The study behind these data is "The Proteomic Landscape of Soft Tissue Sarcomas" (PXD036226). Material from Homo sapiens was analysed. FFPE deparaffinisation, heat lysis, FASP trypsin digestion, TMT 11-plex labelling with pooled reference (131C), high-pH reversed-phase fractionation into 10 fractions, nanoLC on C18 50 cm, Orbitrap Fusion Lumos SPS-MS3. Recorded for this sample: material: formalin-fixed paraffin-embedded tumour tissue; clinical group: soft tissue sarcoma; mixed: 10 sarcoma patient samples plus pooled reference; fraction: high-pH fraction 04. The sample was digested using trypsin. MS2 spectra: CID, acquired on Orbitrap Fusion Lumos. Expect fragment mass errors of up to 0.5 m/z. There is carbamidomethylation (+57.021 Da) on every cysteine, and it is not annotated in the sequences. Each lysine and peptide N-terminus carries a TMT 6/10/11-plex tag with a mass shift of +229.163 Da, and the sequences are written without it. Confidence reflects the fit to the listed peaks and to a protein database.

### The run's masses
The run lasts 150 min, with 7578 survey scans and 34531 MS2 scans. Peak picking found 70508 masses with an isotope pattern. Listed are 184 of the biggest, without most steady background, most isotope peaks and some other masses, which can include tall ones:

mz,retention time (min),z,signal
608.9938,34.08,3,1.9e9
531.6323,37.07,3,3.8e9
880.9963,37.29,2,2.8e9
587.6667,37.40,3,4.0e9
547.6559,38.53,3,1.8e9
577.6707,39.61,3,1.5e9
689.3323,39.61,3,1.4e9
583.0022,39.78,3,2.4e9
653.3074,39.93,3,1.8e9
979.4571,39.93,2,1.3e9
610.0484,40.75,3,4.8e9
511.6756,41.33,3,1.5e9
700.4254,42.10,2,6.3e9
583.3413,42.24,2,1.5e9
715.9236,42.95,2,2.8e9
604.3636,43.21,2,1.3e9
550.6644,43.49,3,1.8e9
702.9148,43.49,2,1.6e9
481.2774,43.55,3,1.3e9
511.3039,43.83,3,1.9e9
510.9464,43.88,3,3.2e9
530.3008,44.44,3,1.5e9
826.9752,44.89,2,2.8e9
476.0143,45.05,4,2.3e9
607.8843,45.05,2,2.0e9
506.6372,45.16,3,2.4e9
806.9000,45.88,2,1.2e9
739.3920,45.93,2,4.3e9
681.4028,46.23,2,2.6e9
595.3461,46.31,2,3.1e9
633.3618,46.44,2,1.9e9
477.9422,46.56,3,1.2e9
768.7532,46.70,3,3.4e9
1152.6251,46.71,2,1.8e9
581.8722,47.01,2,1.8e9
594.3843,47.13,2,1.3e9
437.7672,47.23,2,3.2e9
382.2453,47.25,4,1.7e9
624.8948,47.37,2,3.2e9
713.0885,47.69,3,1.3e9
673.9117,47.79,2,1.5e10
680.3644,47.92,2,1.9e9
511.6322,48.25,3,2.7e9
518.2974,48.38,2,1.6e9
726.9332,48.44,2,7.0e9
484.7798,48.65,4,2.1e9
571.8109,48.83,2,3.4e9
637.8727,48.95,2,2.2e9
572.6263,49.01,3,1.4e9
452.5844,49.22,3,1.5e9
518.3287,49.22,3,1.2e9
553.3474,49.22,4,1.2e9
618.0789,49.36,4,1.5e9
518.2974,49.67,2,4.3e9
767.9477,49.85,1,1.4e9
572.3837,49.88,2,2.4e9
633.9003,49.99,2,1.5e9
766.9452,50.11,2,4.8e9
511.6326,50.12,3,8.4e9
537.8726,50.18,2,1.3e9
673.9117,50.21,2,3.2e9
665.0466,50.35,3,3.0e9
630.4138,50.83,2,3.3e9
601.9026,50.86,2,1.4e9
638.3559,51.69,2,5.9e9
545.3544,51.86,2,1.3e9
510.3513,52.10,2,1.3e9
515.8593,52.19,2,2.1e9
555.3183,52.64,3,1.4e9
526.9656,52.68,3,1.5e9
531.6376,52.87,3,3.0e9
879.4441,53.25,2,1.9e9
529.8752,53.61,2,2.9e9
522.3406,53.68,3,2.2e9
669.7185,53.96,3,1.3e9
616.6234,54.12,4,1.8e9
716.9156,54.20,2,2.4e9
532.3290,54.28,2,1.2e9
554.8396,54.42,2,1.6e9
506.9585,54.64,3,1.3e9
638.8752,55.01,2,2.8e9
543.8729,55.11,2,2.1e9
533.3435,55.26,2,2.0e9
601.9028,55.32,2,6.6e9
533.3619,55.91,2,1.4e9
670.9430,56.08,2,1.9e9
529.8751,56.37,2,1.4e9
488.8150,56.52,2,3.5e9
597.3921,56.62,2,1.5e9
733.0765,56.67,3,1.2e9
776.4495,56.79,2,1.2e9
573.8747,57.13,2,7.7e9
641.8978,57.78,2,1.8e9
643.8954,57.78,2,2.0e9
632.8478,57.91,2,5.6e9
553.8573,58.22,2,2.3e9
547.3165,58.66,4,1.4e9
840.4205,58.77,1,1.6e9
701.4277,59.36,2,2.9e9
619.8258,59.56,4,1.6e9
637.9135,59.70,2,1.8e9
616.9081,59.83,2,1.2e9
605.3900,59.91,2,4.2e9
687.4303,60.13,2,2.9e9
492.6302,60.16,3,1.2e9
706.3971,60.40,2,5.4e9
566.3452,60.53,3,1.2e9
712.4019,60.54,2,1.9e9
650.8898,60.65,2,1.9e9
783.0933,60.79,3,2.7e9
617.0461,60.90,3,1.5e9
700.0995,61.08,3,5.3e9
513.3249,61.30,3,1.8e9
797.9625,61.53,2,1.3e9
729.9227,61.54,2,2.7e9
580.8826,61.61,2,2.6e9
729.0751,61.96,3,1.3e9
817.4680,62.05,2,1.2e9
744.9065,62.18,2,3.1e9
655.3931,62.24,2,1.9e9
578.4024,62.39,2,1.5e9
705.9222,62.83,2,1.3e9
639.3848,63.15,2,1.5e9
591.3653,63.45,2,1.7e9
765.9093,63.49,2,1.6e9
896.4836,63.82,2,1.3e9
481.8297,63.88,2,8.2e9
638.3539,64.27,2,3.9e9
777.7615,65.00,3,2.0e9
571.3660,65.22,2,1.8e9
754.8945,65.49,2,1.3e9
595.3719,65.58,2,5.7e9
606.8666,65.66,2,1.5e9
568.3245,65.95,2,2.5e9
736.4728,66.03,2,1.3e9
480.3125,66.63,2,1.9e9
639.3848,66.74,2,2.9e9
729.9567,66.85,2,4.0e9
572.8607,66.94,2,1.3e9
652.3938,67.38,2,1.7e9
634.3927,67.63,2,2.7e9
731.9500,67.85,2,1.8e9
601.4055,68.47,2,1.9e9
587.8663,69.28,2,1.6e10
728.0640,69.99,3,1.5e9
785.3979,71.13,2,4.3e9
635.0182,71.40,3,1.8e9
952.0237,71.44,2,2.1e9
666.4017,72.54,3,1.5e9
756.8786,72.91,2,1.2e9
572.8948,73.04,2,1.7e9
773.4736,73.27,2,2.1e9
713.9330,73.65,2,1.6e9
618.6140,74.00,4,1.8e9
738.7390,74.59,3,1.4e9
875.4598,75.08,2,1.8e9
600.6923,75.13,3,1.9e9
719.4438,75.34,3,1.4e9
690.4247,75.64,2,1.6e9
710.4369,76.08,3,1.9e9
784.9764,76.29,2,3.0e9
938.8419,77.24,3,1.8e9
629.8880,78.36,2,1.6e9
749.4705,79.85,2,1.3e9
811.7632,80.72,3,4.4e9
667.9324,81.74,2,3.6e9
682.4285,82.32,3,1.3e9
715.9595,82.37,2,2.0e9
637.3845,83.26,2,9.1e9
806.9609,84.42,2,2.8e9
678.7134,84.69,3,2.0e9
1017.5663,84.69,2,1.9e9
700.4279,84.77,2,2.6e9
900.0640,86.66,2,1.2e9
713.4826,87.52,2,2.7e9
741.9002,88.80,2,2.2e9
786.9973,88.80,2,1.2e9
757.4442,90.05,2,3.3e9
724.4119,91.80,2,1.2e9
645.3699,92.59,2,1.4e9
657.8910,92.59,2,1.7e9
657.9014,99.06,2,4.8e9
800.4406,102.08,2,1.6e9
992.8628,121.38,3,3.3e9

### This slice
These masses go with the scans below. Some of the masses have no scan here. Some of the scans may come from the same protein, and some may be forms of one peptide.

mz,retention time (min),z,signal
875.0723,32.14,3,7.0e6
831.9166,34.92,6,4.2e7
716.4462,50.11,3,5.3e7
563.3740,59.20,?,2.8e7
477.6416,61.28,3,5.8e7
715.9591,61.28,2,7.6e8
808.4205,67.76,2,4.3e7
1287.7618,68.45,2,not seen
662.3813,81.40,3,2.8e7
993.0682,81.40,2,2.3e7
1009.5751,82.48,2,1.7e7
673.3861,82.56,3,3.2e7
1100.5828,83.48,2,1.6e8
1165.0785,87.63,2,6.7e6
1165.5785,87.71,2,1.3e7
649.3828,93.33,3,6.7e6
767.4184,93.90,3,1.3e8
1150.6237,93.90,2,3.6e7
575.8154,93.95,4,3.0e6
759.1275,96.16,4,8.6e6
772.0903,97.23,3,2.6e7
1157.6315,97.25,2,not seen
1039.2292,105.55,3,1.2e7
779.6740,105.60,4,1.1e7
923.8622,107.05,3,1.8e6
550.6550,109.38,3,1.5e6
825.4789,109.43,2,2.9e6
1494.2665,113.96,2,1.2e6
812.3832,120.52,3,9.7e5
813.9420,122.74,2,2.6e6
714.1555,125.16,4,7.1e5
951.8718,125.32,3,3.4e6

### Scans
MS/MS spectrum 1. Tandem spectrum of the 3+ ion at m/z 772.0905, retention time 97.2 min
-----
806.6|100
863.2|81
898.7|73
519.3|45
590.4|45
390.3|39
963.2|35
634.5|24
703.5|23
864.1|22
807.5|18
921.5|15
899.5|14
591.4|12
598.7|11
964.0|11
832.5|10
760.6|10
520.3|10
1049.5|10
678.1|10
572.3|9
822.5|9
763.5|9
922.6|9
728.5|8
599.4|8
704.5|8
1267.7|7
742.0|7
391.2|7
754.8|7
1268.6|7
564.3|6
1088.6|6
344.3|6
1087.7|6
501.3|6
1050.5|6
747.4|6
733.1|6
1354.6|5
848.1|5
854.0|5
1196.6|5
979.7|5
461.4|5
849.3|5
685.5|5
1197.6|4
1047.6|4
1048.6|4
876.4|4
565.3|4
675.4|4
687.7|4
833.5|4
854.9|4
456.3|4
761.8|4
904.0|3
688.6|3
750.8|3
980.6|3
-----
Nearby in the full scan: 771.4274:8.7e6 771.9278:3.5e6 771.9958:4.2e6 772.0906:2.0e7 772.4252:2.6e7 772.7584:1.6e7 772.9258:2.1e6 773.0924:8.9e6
Ranked matches:
* STGEAFVQFASQEIAE(me)K (0.90)
Fragment annotation: 806.6 = b13++; 863.2 = b14++; 898.7 = b15++; 519.3 = y2; 590.4 = y3; 390.3 = a2; 634.5 = b10++; 703.5 = y4; 921.5 = b7; 591.4 = y3 M+1; 598.7 = b9++; 832.5 = y5; 520.3 = y2 M+1; 1049.5 = b8; 678.1 = b11++; 572.3 = y3-H2O; 822.5 = b6; 922.6 = b7 M+1; 704.5 = y4 M+1; 1267.7 = b10; 742.0 = b12++; 1268.6 = b10 M+1; 501.3 = y2-H2O; 1050.5 = b8 M+1; 1354.6 = b11; 854.0 = b14-H2O++; 1196.6 = b9; 685.5 = y4-H2O; 1197.6 = b9 M+1; 1047.6 = y7; 675.4 = b5; 833.5 = y5 M+1

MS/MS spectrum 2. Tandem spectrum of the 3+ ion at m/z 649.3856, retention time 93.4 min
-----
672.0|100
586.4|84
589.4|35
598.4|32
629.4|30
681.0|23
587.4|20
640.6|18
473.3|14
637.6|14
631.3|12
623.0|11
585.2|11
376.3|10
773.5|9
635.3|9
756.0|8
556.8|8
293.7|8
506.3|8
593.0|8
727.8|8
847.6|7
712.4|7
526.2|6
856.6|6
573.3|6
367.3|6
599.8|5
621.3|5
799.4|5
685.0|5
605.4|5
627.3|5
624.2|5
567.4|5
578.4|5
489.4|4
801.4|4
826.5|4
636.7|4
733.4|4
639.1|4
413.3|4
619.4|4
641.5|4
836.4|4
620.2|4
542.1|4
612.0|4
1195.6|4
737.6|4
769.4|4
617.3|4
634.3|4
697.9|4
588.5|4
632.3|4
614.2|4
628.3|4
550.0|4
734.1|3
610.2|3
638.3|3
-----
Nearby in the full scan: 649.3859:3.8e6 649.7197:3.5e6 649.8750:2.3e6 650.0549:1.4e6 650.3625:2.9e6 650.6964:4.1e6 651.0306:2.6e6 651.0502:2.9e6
Ranked matches:
* EVEVDPITTFPLK (0.99)
Fragment annotation: 672.0 = b10-H2O++; 586.4 = y3; 598.4 = b9-H2O++; 631.3 = y9++; 376.3 = y1; 773.5 = a5; 556.8 = b8++; 293.7 = y3++; 506.3 = b7++; 489.4 = y2; 801.4 = b5; 733.4 = y4

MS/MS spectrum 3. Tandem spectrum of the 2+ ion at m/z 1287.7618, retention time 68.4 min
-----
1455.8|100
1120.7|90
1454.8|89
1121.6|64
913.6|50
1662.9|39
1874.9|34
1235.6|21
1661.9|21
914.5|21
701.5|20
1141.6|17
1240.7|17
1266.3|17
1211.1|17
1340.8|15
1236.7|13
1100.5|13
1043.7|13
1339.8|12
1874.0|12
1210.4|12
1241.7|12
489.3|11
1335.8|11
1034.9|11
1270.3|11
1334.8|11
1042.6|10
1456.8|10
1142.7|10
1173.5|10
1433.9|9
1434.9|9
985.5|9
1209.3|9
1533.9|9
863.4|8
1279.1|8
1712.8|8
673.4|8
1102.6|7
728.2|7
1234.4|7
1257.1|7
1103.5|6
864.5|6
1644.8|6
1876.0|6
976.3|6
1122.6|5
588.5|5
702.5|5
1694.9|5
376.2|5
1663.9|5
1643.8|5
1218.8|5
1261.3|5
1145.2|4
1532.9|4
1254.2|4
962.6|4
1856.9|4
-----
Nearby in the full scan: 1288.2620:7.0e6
Ranked matches:
* GGKPDEVVVDGTVSSTVLK (0.99)
Fragment annotation: 1455.8 = b10 M+1; 1120.7 = y9; 1454.8 = b10; 1121.6 = y9 M+1; 913.6 = b5; 1235.6 = y10; 1661.9 = y14; 914.5 = b5 M+1; 701.5 = b3; 1141.6 = b7; 1240.7 = b8; 1236.7 = y10 M+1; 1043.7 = b17++; 1339.8 = b9; 1874.0 = y16; 1241.7 = b8 M+1; 489.3 = y2; 1335.8 = y11 M+1; 1334.8 = y11; 1042.6 = b6; 1142.7 = b7 M+1; 1433.9 = y12; 1434.9 = y12 M+1; 863.4 = y6; 673.4 = a3; 1102.6 = y9-H2O; 1103.5 = y9-H2O M+1; 1644.8 = y14-NH3; 588.5 = y3; 702.5 = b3 M+1; 1694.9 = b13-NH3; 376.2 = y1; 1643.8 = y14-H2O; 1218.8 = y10-NH3; 1532.9 = y13; 962.6 = y7; 1856.9 = y16-NH3

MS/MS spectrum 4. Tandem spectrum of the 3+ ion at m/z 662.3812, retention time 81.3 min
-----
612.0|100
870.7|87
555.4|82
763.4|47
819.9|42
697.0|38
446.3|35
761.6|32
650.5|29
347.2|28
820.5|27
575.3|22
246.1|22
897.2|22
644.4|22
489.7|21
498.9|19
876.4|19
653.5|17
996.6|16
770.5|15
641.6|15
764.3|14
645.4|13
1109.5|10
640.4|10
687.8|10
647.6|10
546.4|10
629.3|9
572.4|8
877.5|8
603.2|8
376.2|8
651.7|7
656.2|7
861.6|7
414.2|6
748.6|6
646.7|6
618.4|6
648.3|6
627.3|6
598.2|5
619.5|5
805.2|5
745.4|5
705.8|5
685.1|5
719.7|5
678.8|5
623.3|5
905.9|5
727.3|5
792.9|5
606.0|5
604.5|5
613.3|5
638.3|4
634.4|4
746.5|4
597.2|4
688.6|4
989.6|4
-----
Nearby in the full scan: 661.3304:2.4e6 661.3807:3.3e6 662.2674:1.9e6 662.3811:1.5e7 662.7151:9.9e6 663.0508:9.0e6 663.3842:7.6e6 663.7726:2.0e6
Ranked matches:
* AITGPPTELITSEVTAR (0.99)
Fragment annotation: 612.0 = b10++; 870.7 = b15++; 555.4 = b9++; 763.4 = y7; 819.9 = b14++; 697.0 = b12-H2O++; 446.3 = y4; 761.6 = b13-H2O++; 347.2 = y3; 575.3 = y5; 246.1 = y2; 897.2 = b16-H2O++; 644.4 = y6-H2O; 489.7 = b8-H2O++; 498.9 = b8++; 876.4 = y8; 653.5 = b11-H2O++; 996.6 = b8; 770.5 = b13++; 764.3 = y7 M+1; 1109.5 = b9; 546.4 = b9-H2O++; 572.4 = b4; 877.5 = y8 M+1; 861.6 = b15-H2O++; 414.2 = b2; 745.4 = y7-H2O; 705.8 = b12++; 989.6 = y9

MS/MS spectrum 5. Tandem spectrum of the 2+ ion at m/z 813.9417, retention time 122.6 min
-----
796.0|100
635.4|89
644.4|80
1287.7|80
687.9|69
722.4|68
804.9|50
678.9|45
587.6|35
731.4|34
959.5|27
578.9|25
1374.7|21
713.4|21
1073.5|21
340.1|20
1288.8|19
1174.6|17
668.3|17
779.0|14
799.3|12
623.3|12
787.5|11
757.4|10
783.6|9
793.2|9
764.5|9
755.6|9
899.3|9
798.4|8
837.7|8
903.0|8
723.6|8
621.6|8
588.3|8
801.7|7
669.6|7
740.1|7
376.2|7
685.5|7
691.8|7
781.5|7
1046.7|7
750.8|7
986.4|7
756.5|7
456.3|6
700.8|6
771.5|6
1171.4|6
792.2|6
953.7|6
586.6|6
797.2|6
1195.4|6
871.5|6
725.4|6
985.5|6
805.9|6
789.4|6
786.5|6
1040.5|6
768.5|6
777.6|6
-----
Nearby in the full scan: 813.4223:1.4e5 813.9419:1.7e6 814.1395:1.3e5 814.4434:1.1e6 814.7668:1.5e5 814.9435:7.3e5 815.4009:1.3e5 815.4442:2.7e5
Ranked matches:
* LLMSDGLNTLSSF (0.99)
Fragment annotation: 1287.7 = b10; 804.9 = prec-H2O++; 959.5 = b7; 1374.7 = b11; 1073.5 = b8; 340.1 = y3; 1288.8 = b10 M+1; 1174.6 = b9; 668.3 = y6; 456.3 = b2; 771.5 = b5-H2O; 1171.4 = y11; 789.4 = b5; 1040.5 = y10

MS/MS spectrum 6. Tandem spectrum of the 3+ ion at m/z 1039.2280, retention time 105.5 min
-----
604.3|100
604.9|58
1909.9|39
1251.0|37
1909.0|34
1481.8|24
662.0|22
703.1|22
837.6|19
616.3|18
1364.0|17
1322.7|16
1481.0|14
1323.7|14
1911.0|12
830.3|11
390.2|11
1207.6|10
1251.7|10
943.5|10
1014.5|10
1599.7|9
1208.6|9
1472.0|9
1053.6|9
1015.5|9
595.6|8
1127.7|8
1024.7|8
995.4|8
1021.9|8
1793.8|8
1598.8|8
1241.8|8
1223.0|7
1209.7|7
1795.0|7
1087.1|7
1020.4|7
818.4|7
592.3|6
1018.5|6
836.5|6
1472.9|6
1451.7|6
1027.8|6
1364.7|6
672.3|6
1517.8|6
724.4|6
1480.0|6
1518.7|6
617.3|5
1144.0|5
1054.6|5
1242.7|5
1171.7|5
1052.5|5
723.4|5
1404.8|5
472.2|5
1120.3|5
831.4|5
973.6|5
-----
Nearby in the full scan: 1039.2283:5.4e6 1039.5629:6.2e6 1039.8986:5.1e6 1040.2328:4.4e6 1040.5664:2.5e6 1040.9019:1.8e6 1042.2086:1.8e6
Ranked matches:
* GGNTLTGLALNYIFEN(deam)SFKPEAGSR (0.98)
Fragment annotation: 604.3 = y9++; 1909.9 = b16 M+1; 1251.0 = b19++; 1909.0 = b16; 662.0 = y10++; 703.1 = b12++; 616.3 = y6; 1364.0 = b21++; 1322.7 = y10; 1323.7 = y10 M+1; 830.3 = b7; 390.2 = y4; 1207.6 = y9; 943.5 = b8; 1014.5 = b9; 1599.7 = y12 M+1; 1208.6 = y9 M+1; 1127.7 = b10; 995.4 = y15++; 1793.8 = b15; 1598.8 = y12; 1795.0 = b15 M+1; 1087.1 = y17++; 1451.7 = y11; 672.3 = b5; 1517.8 = b13; 1518.7 = b13 M+1; 617.3 = y6 M+1; 1404.8 = b12; 472.2 = b8++; 831.4 = b7 M+1; 973.6 = y7

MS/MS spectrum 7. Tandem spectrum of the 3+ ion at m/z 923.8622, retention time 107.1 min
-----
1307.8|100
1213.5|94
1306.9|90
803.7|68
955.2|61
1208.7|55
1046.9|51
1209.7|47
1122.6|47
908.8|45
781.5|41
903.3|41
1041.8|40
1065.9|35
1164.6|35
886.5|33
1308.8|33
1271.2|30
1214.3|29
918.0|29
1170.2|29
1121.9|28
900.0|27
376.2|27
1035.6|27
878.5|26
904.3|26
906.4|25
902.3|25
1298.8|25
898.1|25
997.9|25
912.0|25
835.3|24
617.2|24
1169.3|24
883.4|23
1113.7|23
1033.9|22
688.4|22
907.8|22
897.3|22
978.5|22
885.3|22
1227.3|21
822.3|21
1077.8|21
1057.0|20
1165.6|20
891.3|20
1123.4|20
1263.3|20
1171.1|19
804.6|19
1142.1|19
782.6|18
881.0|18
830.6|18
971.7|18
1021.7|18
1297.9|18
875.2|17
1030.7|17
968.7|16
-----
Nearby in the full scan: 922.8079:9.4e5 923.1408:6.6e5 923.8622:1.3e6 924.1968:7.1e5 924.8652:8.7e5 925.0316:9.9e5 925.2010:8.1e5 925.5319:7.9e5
Ranked matches:
* DSGQAFSLEQLRPLLASSLPLAAR (0.99)
Fragment annotation: 1213.5 = y23++; 803.7 = y15++; 1208.7 = y12; 1209.7 = y12 M+1; 1122.6 = b19++; 781.5 = b12++; 1041.8 = y19++; 1065.9 = b18++; 1164.6 = b9; 886.5 = b14++; 918.0 = prec-H2O+++; 1035.6 = b8; 835.3 = b6; 617.2 = b4; 688.4 = b5; 978.5 = b16++; 885.3 = y9; 1227.3 = b21++; 1165.6 = b9 M+1

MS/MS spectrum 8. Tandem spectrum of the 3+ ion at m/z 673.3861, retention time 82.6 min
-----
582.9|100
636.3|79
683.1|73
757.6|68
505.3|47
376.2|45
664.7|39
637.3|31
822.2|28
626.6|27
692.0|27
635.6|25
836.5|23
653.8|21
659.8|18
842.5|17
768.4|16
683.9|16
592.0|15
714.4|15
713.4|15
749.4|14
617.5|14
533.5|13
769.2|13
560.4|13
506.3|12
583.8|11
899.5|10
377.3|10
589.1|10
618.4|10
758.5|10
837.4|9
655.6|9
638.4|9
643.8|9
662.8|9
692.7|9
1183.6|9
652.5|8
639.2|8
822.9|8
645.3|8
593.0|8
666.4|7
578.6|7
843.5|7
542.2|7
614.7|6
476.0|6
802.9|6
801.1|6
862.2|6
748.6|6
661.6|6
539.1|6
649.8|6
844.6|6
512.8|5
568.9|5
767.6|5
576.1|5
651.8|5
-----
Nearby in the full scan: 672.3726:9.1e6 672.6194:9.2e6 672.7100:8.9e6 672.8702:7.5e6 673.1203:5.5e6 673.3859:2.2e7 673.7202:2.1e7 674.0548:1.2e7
Ranked matches:
* LQEIEGPSVSIMEK (0.99)
Fragment annotation: 582.9 = b9-H2O++; 636.3 = y3; 683.1 = b11-H2O++; 757.6 = b12++; 505.3 = y2; 376.2 = y1; 637.3 = y3 M+1; 822.2 = b13++; 692.0 = b11++; 635.6 = b10++; 836.5 = y5; 653.8 = y10++; 842.5 = b5; 592.0 = b9++; 713.4 = b4; 749.4 = y4; 560.4 = y8++; 506.3 = y2 M+1; 899.5 = b6; 377.3 = y1 M+1; 589.1 = y9++; 837.4 = y5 M+1; 843.5 = b5 M+1; 542.2 = b8++

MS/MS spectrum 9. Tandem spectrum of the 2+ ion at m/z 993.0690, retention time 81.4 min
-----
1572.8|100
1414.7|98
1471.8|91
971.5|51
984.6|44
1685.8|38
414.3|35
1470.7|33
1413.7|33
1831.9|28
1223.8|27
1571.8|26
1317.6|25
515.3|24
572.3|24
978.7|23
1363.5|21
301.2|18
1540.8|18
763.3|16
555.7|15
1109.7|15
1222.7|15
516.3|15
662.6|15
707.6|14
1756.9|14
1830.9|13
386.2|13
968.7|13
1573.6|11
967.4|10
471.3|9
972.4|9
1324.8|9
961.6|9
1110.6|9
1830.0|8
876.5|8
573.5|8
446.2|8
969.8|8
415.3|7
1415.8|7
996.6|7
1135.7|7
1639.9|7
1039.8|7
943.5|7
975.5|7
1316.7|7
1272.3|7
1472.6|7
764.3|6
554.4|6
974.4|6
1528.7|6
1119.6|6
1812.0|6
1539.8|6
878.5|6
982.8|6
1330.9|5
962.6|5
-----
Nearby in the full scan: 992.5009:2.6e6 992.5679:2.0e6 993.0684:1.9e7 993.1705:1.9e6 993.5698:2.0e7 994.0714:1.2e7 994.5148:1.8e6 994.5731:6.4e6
Same neutral mass as scan 4, at another charge and at about the same time. Recurring here: that scan's b2, b4, b8, b9, y4, y7 and y8.
Ranked matches:
* AITGPPTELITSEVTAR (0.99)
Fragment annotation: 971.5 = y9-H2O; 414.3 = b2; 1470.7 = y14; 1413.7 = y13; 1571.8 = y15; 515.3 = b3; 572.3 = b4; 301.2 = b1; 763.3 = y7; 1109.7 = b9; 1222.7 = b10; 707.6 = y13++; 386.2 = a2; 972.4 = y9-H2O M+1; 1110.6 = b9 M+1; 876.5 = y8; 573.5 = b4 M+1; 446.2 = y4; 415.3 = b2 M+1; 996.6 = b8; 1316.7 = y12; 764.3 = y7 M+1; 554.4 = b4-H2O; 1539.8 = b13

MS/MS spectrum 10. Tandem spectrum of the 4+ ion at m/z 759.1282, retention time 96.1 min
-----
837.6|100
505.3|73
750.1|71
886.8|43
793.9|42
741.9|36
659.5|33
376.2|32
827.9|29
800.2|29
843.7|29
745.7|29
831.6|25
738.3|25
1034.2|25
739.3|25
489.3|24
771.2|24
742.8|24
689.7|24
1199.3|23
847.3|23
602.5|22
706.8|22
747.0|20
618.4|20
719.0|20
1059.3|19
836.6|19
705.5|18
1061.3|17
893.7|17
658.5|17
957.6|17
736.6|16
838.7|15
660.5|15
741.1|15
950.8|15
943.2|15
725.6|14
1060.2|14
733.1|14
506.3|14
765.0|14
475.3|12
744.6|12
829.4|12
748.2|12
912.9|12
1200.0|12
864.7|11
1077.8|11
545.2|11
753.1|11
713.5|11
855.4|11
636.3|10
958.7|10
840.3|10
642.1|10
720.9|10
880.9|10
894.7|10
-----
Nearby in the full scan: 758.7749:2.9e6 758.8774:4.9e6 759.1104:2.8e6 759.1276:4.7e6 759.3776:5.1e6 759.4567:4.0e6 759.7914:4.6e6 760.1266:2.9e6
Ranked matches: no reliable match

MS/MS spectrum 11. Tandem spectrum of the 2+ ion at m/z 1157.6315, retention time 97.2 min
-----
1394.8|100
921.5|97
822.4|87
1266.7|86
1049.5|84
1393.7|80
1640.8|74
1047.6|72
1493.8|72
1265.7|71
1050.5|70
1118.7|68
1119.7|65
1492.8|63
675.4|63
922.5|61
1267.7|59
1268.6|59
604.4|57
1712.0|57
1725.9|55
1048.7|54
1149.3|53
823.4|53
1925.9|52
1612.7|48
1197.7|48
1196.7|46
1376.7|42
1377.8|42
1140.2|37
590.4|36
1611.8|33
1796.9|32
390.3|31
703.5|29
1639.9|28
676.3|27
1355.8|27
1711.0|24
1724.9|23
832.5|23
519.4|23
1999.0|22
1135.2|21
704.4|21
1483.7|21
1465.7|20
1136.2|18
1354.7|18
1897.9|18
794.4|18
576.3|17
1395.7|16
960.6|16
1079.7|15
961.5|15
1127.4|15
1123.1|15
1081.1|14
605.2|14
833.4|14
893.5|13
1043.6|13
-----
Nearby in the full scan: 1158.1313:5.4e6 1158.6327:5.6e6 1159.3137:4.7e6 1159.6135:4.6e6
The same neutral mass as scan 1, in a different charge state and at about the same time. The peaks in common include scan 1's b8, b9, b11, y2, y3, y4, y5 and y7.
Ranked matches:
* STGEAFVQFASQEIAE(me)K (0.90)
Fragment annotation: 921.5 = b7; 822.4 = b6; 1049.5 = b8; 1393.7 = y10; 1047.6 = y7; 1493.8 = y11 M+1; 1265.7 = y9; 1050.5 = b8 M+1; 1118.7 = y8; 1492.8 = y11; 675.4 = b5; 922.5 = b7 M+1; 604.4 = b4; 1048.7 = y7 M+1; 823.4 = b6 M+1; 1196.7 = b9; 590.4 = y3; 1611.8 = b13; 390.3 = a2; 703.5 = y4; 1639.9 = y12; 676.3 = b5 M+1; 1711.0 = y13; 1724.9 = b14; 832.5 = y5; 519.4 = y2; 1465.7 = b12-NH3; 1354.7 = b11; 794.4 = a6; 576.3 = a4; 960.6 = y6; 605.2 = b4 M+1; 833.4 = y5 M+1; 893.5 = a7

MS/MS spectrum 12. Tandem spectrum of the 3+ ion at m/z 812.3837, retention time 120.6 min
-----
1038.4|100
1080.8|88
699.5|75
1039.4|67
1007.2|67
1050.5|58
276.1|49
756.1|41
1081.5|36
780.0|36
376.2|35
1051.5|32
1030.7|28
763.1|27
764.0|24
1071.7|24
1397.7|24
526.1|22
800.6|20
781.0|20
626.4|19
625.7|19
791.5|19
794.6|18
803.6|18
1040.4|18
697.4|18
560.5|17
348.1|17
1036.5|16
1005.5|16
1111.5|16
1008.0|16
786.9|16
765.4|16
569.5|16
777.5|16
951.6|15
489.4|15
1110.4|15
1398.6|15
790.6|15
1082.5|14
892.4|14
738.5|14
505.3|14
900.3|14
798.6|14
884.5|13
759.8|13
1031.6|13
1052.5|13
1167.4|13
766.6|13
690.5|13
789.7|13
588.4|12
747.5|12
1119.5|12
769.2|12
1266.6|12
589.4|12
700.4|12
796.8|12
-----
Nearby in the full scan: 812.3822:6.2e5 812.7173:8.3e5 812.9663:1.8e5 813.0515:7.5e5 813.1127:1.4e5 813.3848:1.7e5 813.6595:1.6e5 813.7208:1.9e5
Ranked matches:
* DFSSVEGVSMEPGTFNVFPC (0.90)
Fragment annotation: 1038.4 = y9; 1080.8 = b18++; 699.5 = b11++; 1039.4 = y9 M+1; 1007.2 = b17++; 1050.5 = b8; 276.1 = y2; 1051.5 = b8 M+1; 1071.7 = b18-H2O++; 1397.7 = b11; 765.4 = b5; 951.6 = b7; 1398.6 = b11 M+1; 900.3 = b15++; 884.5 = y7; 1167.4 = y10; 690.5 = b11-H2O++; 1119.5 = b9-H2O

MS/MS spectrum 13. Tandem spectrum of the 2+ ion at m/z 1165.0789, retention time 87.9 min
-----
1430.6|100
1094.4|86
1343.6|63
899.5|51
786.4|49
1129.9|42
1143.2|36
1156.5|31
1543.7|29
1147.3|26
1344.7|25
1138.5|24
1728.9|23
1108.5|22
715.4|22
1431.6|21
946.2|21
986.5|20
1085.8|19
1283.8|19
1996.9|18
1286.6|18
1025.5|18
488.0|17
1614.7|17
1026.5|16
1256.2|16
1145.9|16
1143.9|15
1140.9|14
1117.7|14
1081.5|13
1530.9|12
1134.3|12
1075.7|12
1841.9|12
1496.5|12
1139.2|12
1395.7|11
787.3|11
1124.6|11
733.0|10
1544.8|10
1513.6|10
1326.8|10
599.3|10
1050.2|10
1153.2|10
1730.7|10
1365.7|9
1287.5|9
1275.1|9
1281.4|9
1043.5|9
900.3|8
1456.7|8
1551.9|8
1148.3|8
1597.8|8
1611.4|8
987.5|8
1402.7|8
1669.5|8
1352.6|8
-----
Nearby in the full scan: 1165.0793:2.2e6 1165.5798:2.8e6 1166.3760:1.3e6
Ranked matches:
* EELNAISGPNEFAEFYNR (0.99)
Fragment annotation: 1430.6 = y12; 1343.6 = y11; 899.5 = b6; 786.4 = b5; 1156.5 = prec-H2O++; 1543.7 = y13; 1344.7 = y11 M+1; 715.4 = b4; 1431.6 = y12 M+1; 986.5 = b7; 1286.6 = y10; 1025.5 = b8-H2O; 1614.7 = y14; 1530.9 = b12; 1841.9 = y16; 787.3 = b5 M+1; 1544.8 = y13 M+1; 1513.6 = b12-NH3; 599.3 = y4; 1730.7 = b14; 1287.5 = y10 M+1; 1043.5 = b8; 900.3 = b6 M+1; 1597.8 = y14-NH3; 987.5 = b7 M+1

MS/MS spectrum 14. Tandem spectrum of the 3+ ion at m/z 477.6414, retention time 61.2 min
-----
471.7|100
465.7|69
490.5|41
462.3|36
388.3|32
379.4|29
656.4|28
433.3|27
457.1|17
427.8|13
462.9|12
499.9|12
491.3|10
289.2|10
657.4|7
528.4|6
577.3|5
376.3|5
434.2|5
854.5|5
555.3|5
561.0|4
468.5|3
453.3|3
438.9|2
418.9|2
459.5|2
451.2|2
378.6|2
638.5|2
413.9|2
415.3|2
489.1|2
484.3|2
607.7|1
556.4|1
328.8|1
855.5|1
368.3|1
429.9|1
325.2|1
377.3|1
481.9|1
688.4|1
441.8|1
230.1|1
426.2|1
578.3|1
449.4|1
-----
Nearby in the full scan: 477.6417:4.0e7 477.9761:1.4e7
Ranked matches:
* LLVTPTSGGK (0.99)
Fragment annotation: 490.5 = y3 or b8-H2O++; 462.3 = b7-H2O++; 388.3 = y6++; 379.4 = y6-H2O++; 656.4 = b4; 433.3 = y2; 427.8 = b6++; 499.9 = b8++; 289.2 = y4++; 657.4 = b4 M+1; 528.4 = b9++; 577.3 = y4; 376.3 = y1; 434.2 = y2 M+1; 854.5 = b6; 555.3 = b3; 438.9 = y7++; 418.9 = b6-H2O++; 556.4 = b3 M+1; 855.5 = b6 M+1; 377.3 = y1 M+1; 578.3 = y4 M+1

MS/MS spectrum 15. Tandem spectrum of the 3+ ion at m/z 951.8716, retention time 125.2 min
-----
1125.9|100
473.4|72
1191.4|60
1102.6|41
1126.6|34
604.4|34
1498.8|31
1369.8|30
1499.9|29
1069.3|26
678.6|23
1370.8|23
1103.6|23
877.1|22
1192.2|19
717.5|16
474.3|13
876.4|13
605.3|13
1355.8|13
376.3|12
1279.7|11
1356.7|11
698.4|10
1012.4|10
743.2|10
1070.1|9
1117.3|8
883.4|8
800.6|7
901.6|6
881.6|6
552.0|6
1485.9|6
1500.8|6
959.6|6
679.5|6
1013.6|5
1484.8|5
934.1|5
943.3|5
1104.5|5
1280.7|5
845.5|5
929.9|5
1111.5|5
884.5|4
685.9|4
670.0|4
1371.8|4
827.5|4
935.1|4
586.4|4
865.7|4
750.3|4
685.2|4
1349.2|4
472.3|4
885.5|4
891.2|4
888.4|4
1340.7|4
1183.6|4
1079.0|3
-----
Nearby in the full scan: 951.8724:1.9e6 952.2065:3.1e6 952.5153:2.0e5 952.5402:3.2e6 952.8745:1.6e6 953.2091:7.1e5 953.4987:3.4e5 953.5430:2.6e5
Ranked matches:
* NQLIEQFPGIEPWLNQIMPK (0.99)
Fragment annotation: 1125.9 = b17++; 473.4 = y2; 1191.4 = b18++ or y18++; 1102.6 = b7; 1126.6 = y17-H2O++ or y17-NH3++; 604.4 = y3; 1498.8 = b11; 1369.8 = b10; 1499.9 = b11 M+1; 1069.3 = b16++; 678.6 = y9++; 1370.8 = b10 M+1; 1103.6 = b7 M+1; 717.5 = y4; 474.3 = y2 M+1; 876.4 = y13++; 605.3 = y3 M+1; 1355.8 = y9; 376.3 = y1; 1356.7 = y9 M+1; 698.4 = b4; 743.2 = y10++; 1485.9 = y10 M+1; 959.6 = y6; 1484.8 = y10; 845.5 = y5; 586.4 = y3-H2O; 472.3 = b2

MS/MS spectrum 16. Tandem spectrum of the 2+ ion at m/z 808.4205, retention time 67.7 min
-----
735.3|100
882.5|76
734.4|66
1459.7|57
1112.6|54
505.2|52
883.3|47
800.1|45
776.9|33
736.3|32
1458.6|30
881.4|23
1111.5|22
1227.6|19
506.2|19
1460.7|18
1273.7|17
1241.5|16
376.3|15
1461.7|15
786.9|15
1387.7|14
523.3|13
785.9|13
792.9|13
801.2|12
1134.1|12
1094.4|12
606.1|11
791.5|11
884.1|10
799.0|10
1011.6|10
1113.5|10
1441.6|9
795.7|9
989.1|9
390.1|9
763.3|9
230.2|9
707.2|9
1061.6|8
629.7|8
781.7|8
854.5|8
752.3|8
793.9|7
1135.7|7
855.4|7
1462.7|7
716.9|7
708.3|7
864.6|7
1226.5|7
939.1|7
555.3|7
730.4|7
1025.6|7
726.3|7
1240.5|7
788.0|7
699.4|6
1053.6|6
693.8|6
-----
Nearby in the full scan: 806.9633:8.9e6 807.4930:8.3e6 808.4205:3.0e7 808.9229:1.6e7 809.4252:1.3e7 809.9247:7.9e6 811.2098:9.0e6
Ranked matches:
* CDTEFPNFK (0.99)
Fragment annotation: 735.3 = b4; 882.5 = b5; 734.4 = y4; 505.2 = b2; 883.3 = b5 M+1; 736.3 = b4 M+1; 881.4 = y5; 1111.5 = y7; 506.2 = b2 M+1; 376.3 = y1; 523.3 = y2; 606.1 = b3; 390.1 = b1; 854.5 = a5; 1226.5 = y8; 1240.5 = b8

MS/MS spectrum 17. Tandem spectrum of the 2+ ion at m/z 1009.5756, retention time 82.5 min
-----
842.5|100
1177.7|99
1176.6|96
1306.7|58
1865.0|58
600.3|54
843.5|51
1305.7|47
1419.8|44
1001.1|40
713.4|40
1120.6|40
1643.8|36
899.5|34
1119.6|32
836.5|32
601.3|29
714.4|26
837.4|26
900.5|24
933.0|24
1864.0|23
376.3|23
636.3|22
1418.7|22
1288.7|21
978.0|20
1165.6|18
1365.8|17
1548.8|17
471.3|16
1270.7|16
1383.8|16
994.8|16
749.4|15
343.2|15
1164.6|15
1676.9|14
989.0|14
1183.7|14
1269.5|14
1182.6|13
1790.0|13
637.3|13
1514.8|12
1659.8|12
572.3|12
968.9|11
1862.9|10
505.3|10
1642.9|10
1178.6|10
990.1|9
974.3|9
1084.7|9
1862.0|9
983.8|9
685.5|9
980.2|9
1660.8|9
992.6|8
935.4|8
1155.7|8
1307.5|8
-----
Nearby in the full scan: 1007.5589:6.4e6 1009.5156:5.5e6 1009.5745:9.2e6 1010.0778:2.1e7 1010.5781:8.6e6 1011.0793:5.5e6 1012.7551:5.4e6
Same neutral mass as scan 8, at another charge and at about the same time. Shared peaks include that scan's b4, b5, b6, y1, y2, y3, y4 and y5.
Ranked matches:
* LQEIEGPSVSIMEK (0.99)
Fragment annotation: 842.5 = b5; 1176.6 = y9; 600.3 = b3; 843.5 = b5 M+1; 1305.7 = y10; 713.4 = b4; 899.5 = b6; 1119.6 = y8; 836.5 = y5; 900.5 = b6 M+1; 376.3 = y1; 636.3 = y3; 1418.7 = y11; 1288.7 = y10-NH3; 1165.6 = b9-NH3; 1365.8 = b11-NH3; 471.3 = b2; 749.4 = y4; 343.2 = b1; 1164.6 = b9-H2O; 1182.6 = b9; 572.3 = a3; 505.3 = y2; 1642.9 = b13; 685.5 = a4; 935.4 = y6

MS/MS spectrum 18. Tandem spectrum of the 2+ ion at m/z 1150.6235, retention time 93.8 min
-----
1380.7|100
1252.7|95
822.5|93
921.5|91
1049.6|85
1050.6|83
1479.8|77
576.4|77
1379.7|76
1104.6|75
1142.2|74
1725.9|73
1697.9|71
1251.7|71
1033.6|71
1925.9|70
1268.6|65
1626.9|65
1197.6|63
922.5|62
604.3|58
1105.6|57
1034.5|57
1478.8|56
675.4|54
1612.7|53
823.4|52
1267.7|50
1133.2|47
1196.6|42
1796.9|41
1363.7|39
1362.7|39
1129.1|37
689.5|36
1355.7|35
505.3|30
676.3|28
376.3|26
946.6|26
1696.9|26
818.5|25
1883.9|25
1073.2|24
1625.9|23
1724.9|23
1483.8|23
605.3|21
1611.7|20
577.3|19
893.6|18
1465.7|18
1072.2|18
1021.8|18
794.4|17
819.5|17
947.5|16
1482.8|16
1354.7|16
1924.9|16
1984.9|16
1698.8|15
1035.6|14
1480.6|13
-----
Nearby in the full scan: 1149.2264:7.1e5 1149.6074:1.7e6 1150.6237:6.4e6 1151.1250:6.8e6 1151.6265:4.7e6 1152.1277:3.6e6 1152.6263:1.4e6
Relative to scan 11, the neutral mass is about 14.02 Da lighter. Recurring here: scan 11's b5, b6, b7, b8, b9, b11, b13 and b14. Shifted by that mass: scan 11's y2 to 505.3, y3 to 576.4, y4 to 689.5, y5 to 818.5, y6 to 946.6.
Ranked matches:
* STGEAFVQFASQEIAEK (0.99)
Fragment annotation: 822.5 = b6; 921.5 = b7; 1049.6 = b8; 576.4 = y3; 1379.7 = y10; 1104.6 = y8; 1251.7 = y9; 1033.6 = y7; 922.5 = b7 M+1; 604.3 = b4; 1105.6 = y8 M+1; 1034.5 = y7 M+1; 1478.8 = y11; 675.4 = b5; 823.4 = b6 M+1; 1267.7 = b10; 1196.6 = b9; 689.5 = y4; 505.3 = y2; 676.3 = b5 M+1; 376.3 = y1; 946.6 = y6; 1696.9 = y13; 818.5 = y5; 1625.9 = y12; 1724.9 = b14; 605.3 = b4 M+1; 1611.7 = b13; 577.3 = y3 M+1; 893.6 = a7; 1465.7 = b12-NH3; 794.4 = a6; 819.5 = y5 M+1; 947.5 = y6 M+1; 1482.8 = b12; 1354.7 = b11; 1924.9 = b16

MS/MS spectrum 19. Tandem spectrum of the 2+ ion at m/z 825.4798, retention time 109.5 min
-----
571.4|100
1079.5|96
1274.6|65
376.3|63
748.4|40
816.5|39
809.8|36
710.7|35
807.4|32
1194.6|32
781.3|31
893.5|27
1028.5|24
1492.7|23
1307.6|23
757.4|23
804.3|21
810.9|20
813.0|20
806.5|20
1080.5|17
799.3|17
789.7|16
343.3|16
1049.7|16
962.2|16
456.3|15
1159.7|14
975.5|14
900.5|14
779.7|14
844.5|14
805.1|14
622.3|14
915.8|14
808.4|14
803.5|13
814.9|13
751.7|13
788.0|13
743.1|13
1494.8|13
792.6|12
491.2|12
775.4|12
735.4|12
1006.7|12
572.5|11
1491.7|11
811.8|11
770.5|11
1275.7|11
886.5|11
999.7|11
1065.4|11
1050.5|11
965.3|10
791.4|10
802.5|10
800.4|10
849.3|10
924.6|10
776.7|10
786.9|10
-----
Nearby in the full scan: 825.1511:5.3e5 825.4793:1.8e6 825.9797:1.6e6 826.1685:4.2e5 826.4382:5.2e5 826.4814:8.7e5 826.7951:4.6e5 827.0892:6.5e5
Ranked matches:
* LIDWSALMDK (0.99)
Fragment annotation: 571.4 = b3; 1079.5 = y7; 1274.6 = b9; 376.3 = y1; 816.5 = prec-H2O++; 1194.6 = y8; 893.5 = y6; 1028.5 = b7; 1307.6 = y9; 757.4 = b4; 806.5 = y5; 1080.5 = y7 M+1; 343.3 = b1; 456.3 = b2; 1159.7 = b8; 844.5 = b5; 622.3 = y3; 491.2 = y2; 735.4 = y4; 572.5 = b3 M+1; 1275.7 = b9 M+1

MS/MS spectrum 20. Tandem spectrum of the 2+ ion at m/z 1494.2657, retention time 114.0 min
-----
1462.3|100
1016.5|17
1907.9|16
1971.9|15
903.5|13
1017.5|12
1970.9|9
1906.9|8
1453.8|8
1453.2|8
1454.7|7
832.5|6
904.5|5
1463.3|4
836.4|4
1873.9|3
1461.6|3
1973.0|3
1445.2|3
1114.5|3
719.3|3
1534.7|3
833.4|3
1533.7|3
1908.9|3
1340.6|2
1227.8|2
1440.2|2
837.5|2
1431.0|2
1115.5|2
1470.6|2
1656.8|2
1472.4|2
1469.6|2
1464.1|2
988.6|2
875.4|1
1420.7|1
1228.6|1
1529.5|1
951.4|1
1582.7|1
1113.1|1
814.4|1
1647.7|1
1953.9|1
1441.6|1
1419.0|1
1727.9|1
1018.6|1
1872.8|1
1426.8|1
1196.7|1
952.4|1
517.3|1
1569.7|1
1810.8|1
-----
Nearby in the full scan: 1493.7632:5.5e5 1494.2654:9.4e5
Ranked matches:
* GTETTLALPM(ox)ASDLLLYDVTENSMR selected as M+1 (0.85)
* GTETTLALP(ox)MASDLLLYDVTENSMR selected as M+1 (0.10)
Fragment annotation for the first candidate: 1016.5 = b8; 903.5 = b7; 1017.5 = b8 M+1; 1970.9 = y17; 1453.8 = y12; 1454.7 = y12 M+1; 832.5 = b6; 904.5 = b7 M+1; 836.4 = y7; 1873.9 = y16; 1114.5 = y9; 1534.7 = b13 M+1; 833.4 = b6 M+1; 1533.7 = b13; 1340.6 = y11; 837.5 = y7 M+1; 1115.5 = y9 M+1; 951.4 = y8; 517.3 = b3

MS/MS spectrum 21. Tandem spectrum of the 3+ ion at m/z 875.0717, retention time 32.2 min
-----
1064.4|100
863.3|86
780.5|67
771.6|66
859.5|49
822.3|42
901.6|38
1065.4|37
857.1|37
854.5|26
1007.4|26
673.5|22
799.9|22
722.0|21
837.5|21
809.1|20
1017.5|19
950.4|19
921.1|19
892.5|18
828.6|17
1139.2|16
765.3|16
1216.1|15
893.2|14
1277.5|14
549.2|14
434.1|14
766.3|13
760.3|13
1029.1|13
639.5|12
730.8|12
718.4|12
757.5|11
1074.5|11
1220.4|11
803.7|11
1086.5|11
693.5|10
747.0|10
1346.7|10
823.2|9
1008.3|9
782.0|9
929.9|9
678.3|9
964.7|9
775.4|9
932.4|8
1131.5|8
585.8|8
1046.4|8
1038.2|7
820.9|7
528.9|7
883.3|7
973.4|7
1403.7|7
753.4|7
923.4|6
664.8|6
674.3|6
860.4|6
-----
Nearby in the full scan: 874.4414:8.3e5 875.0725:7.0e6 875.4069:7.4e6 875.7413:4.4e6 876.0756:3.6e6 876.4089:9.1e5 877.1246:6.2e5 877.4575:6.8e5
Ranked matches:
* GGGAGGSSVGTGGGGTGGVGGGAGSEDSGDR (0.99)
Fragment annotation: 1064.4 = y12; 780.5 = b19++; 771.6 = b19-H2O++; 859.5 = b9; 822.3 = y8; 901.6 = b23++; 1065.4 = y12 M+1; 857.1 = b22-H2O++; 854.5 = y21++; 1007.4 = y11; 799.9 = b20-H2O++; 722.0 = b18-H2O++; 837.5 = b21++; 809.1 = b20++; 1017.5 = b11; 950.4 = y10; 921.1 = b24-H2O++; 892.5 = b23-H2O++; 828.6 = b21-H2O++; 1139.2 = b28++; 765.3 = y7; 1216.1 = b30-H2O++; 1277.5 = y15; 549.2 = y5; 434.1 = y4; 760.3 = b8; 1029.1 = b26-H2O++; 639.5 = y15++; 730.8 = b18++; 718.4 = y17++; 1074.5 = b12; 1220.4 = y14; 803.7 = y20++; 1086.5 = b27-H2O++; 693.5 = b17-H2O++; 747.0 = y18++; 1346.7 = b16; 823.2 = y8 M+1; 1008.3 = y11 M+1; 929.9 = b24++; 678.3 = y6; 775.4 = y19++; 932.4 = y23++ or y10-H2O; 1131.5 = b13 or y29-H2O++; 1046.4 = y12-H2O; 1038.2 = b26++; 883.3 = y22++; 973.4 = b25++; 1403.7 = b17; 923.4 = y23-H2O++; 664.8 = b16-H2O++; 674.3 = b16++; 860.4 = b9 M+1

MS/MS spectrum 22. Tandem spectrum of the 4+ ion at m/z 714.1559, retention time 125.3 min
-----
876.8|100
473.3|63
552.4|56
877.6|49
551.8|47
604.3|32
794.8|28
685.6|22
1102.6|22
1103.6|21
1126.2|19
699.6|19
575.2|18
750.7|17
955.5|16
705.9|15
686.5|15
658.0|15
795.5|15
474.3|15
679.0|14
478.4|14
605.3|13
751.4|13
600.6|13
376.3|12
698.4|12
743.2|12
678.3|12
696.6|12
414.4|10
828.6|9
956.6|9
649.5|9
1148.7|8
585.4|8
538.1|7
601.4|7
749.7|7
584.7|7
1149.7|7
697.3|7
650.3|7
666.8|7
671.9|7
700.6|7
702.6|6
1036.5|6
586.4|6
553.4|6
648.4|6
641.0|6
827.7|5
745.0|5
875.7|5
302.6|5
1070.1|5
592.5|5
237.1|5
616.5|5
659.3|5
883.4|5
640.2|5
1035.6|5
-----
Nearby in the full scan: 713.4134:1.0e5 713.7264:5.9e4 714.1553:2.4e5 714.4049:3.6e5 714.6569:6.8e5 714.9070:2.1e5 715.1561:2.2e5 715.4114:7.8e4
Same neutral mass as scan 15, in a different charge state and at about the same time. Recurring here: that scan's b4, b7, y1, y2, y3, y9++, y10++ and y13++.
Ranked matches:
* NQLIEQFPGIEPWLNQIMPK (0.99)
Fragment annotation: 876.8 = y13++; 473.3 = y2; 551.8 = b7++; 604.3 = y3; 685.6 = b10++; 1102.6 = b7; 955.5 = b6; 474.3 = y2 M+1; 478.4 = b6++; 605.3 = y3 M+1; 376.3 = y1; 698.4 = b4; 743.2 = y10++; 678.3 = y9++; 956.6 = b6 M+1; 585.4 = b3

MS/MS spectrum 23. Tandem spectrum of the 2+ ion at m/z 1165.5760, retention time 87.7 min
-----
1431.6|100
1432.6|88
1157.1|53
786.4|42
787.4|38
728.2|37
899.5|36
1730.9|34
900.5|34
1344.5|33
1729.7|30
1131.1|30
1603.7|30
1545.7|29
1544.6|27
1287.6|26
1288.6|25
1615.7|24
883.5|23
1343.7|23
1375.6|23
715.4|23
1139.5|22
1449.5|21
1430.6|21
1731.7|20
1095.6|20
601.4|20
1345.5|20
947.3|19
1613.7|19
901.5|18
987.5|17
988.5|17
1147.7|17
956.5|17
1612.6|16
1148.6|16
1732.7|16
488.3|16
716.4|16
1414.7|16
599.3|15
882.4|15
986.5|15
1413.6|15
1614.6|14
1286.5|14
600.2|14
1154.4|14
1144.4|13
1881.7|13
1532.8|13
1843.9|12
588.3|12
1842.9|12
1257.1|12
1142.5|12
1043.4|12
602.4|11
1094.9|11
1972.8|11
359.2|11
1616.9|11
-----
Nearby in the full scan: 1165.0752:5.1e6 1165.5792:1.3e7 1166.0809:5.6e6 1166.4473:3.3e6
Compared with scan 13, this peptide measures about 0.99 Da heavier. Recurring here: that scan's b4, b5, b6, b7 and b8.
Ranked matches:
* EELNAISGPNEFAEFYN(deam)R (0.70)
* EELNAISGPN(deam)EFAEFYNR (0.10)
Fragment annotation for the first candidate: 1431.6 = y12; 1432.6 = y12 M+1; 786.4 = b5; 899.5 = b6; 1344.5 = y11; 1729.7 = y15; 1545.7 = y13 M+1; 1544.6 = y13; 1287.6 = y10; 1288.6 = y10 M+1; 1615.7 = y14; 715.4 = b4; 601.4 = b3; 1345.5 = y11 M+1; 947.3 = y7; 488.3 = b2; 882.4 = b6-NH3; 986.5 = b7; 1413.6 = y12-H2O; 600.2 = y4; 1843.9 = y16 M+1; 1842.9 = y16; 1043.4 = b8; 359.2 = b1; 1616.9 = y14 M+1

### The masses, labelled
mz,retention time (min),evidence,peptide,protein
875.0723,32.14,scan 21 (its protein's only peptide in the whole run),GGGAGGSSVGTGGGGTGGVGGGAGSEDSGDR,RING1 (rests on one peptide)
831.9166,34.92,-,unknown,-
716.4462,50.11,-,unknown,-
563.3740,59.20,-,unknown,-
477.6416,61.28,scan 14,LLVTPTSGGK,COL14A1
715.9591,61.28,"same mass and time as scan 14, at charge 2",LLVTPTSGGK,COL14A1
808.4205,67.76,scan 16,CDTEFPNFK,RPA1
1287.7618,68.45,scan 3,GGKPDEVVVDGTVSSTVLK,COL14A1
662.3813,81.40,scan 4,AITGPPTELITSEVTAR,COL14A1
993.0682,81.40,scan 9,AITGPPTELITSEVTAR,COL14A1
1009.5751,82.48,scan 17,LQEIEGPSVSIMEK,COL14A1
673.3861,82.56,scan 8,LQEIEGPSVSIMEK,COL14A1
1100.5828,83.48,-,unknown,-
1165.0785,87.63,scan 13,EELNAISGPNEFAEFYNR,SF3A3
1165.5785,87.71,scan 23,EELNAISGPNEFAEFYN(deam)R (uncertain),"SF3A3, if the peptide is right"
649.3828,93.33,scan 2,EVEVDPITTFPLK,COL14A1
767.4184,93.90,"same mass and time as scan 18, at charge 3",STGEAFVQFASQEIAEK,HNRNPH1 (or a close relative)
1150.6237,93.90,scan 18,STGEAFVQFASQEIAEK,HNRNPH1 (or a close relative)
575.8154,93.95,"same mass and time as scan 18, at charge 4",STGEAFVQFASQEIAEK,HNRNPH1 (or a close relative)
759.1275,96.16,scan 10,unknown,-
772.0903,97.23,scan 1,STGEAFVQFASQEIAE(me)K,HNRNPH1 (or a close relative)
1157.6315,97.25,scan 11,STGEAFVQFASQEIAE(me)K,HNRNPH1 (or a close relative)
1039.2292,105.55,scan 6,GGNTLTGLALNYIFEN(deam)SFKPEAGSR,COL14A1
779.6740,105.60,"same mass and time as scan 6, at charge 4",GGNTLTGLALNYIFEN(deam)SFKPEAGSR,COL14A1
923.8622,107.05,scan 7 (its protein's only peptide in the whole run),DSGQAFSLEQLRPLLASSLPLAAR,RNF31 (rests on one peptide)
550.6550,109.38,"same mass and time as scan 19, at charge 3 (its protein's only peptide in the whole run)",LIDWSALMDK,PKN2 (rests on one peptide)
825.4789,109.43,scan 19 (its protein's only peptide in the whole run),LIDWSALMDK,PKN2 (rests on one peptide)
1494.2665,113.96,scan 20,GTETTLALPM(ox)ASDLLLYDVTENSMR selected as M+1 (site uncertain),COL14A1
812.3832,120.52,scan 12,DFSSVEGVSMEPGTFNVFPC,COL14A1
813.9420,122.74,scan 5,LLMSDGLNTLSSF,RPA1
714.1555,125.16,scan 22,NQLIEQFPGIEPWLNQIMPK,MCTS1
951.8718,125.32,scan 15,NQLIEQFPGIEPWLNQIMPK,MCTS1

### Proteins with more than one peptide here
- Scans 2, 3, 4, 6, 8, 9, 12, 14, 17 and 20: 8 peptides of Collagen alpha-1(XIV) chain (COL14A1, Q05707). These scans cover residues 62-71, 232-256, 351-367, 392-410, 436-460, 579-591, 991-1004 and 1242-1261 of its 1796 residues.
- Scans 5 and 16: 2 peptides of Replication protein A 70 kDa DNA-binding subunit (RPA1, P27694). These scans cover residues 44-56 and 503-511 of its 616 residues.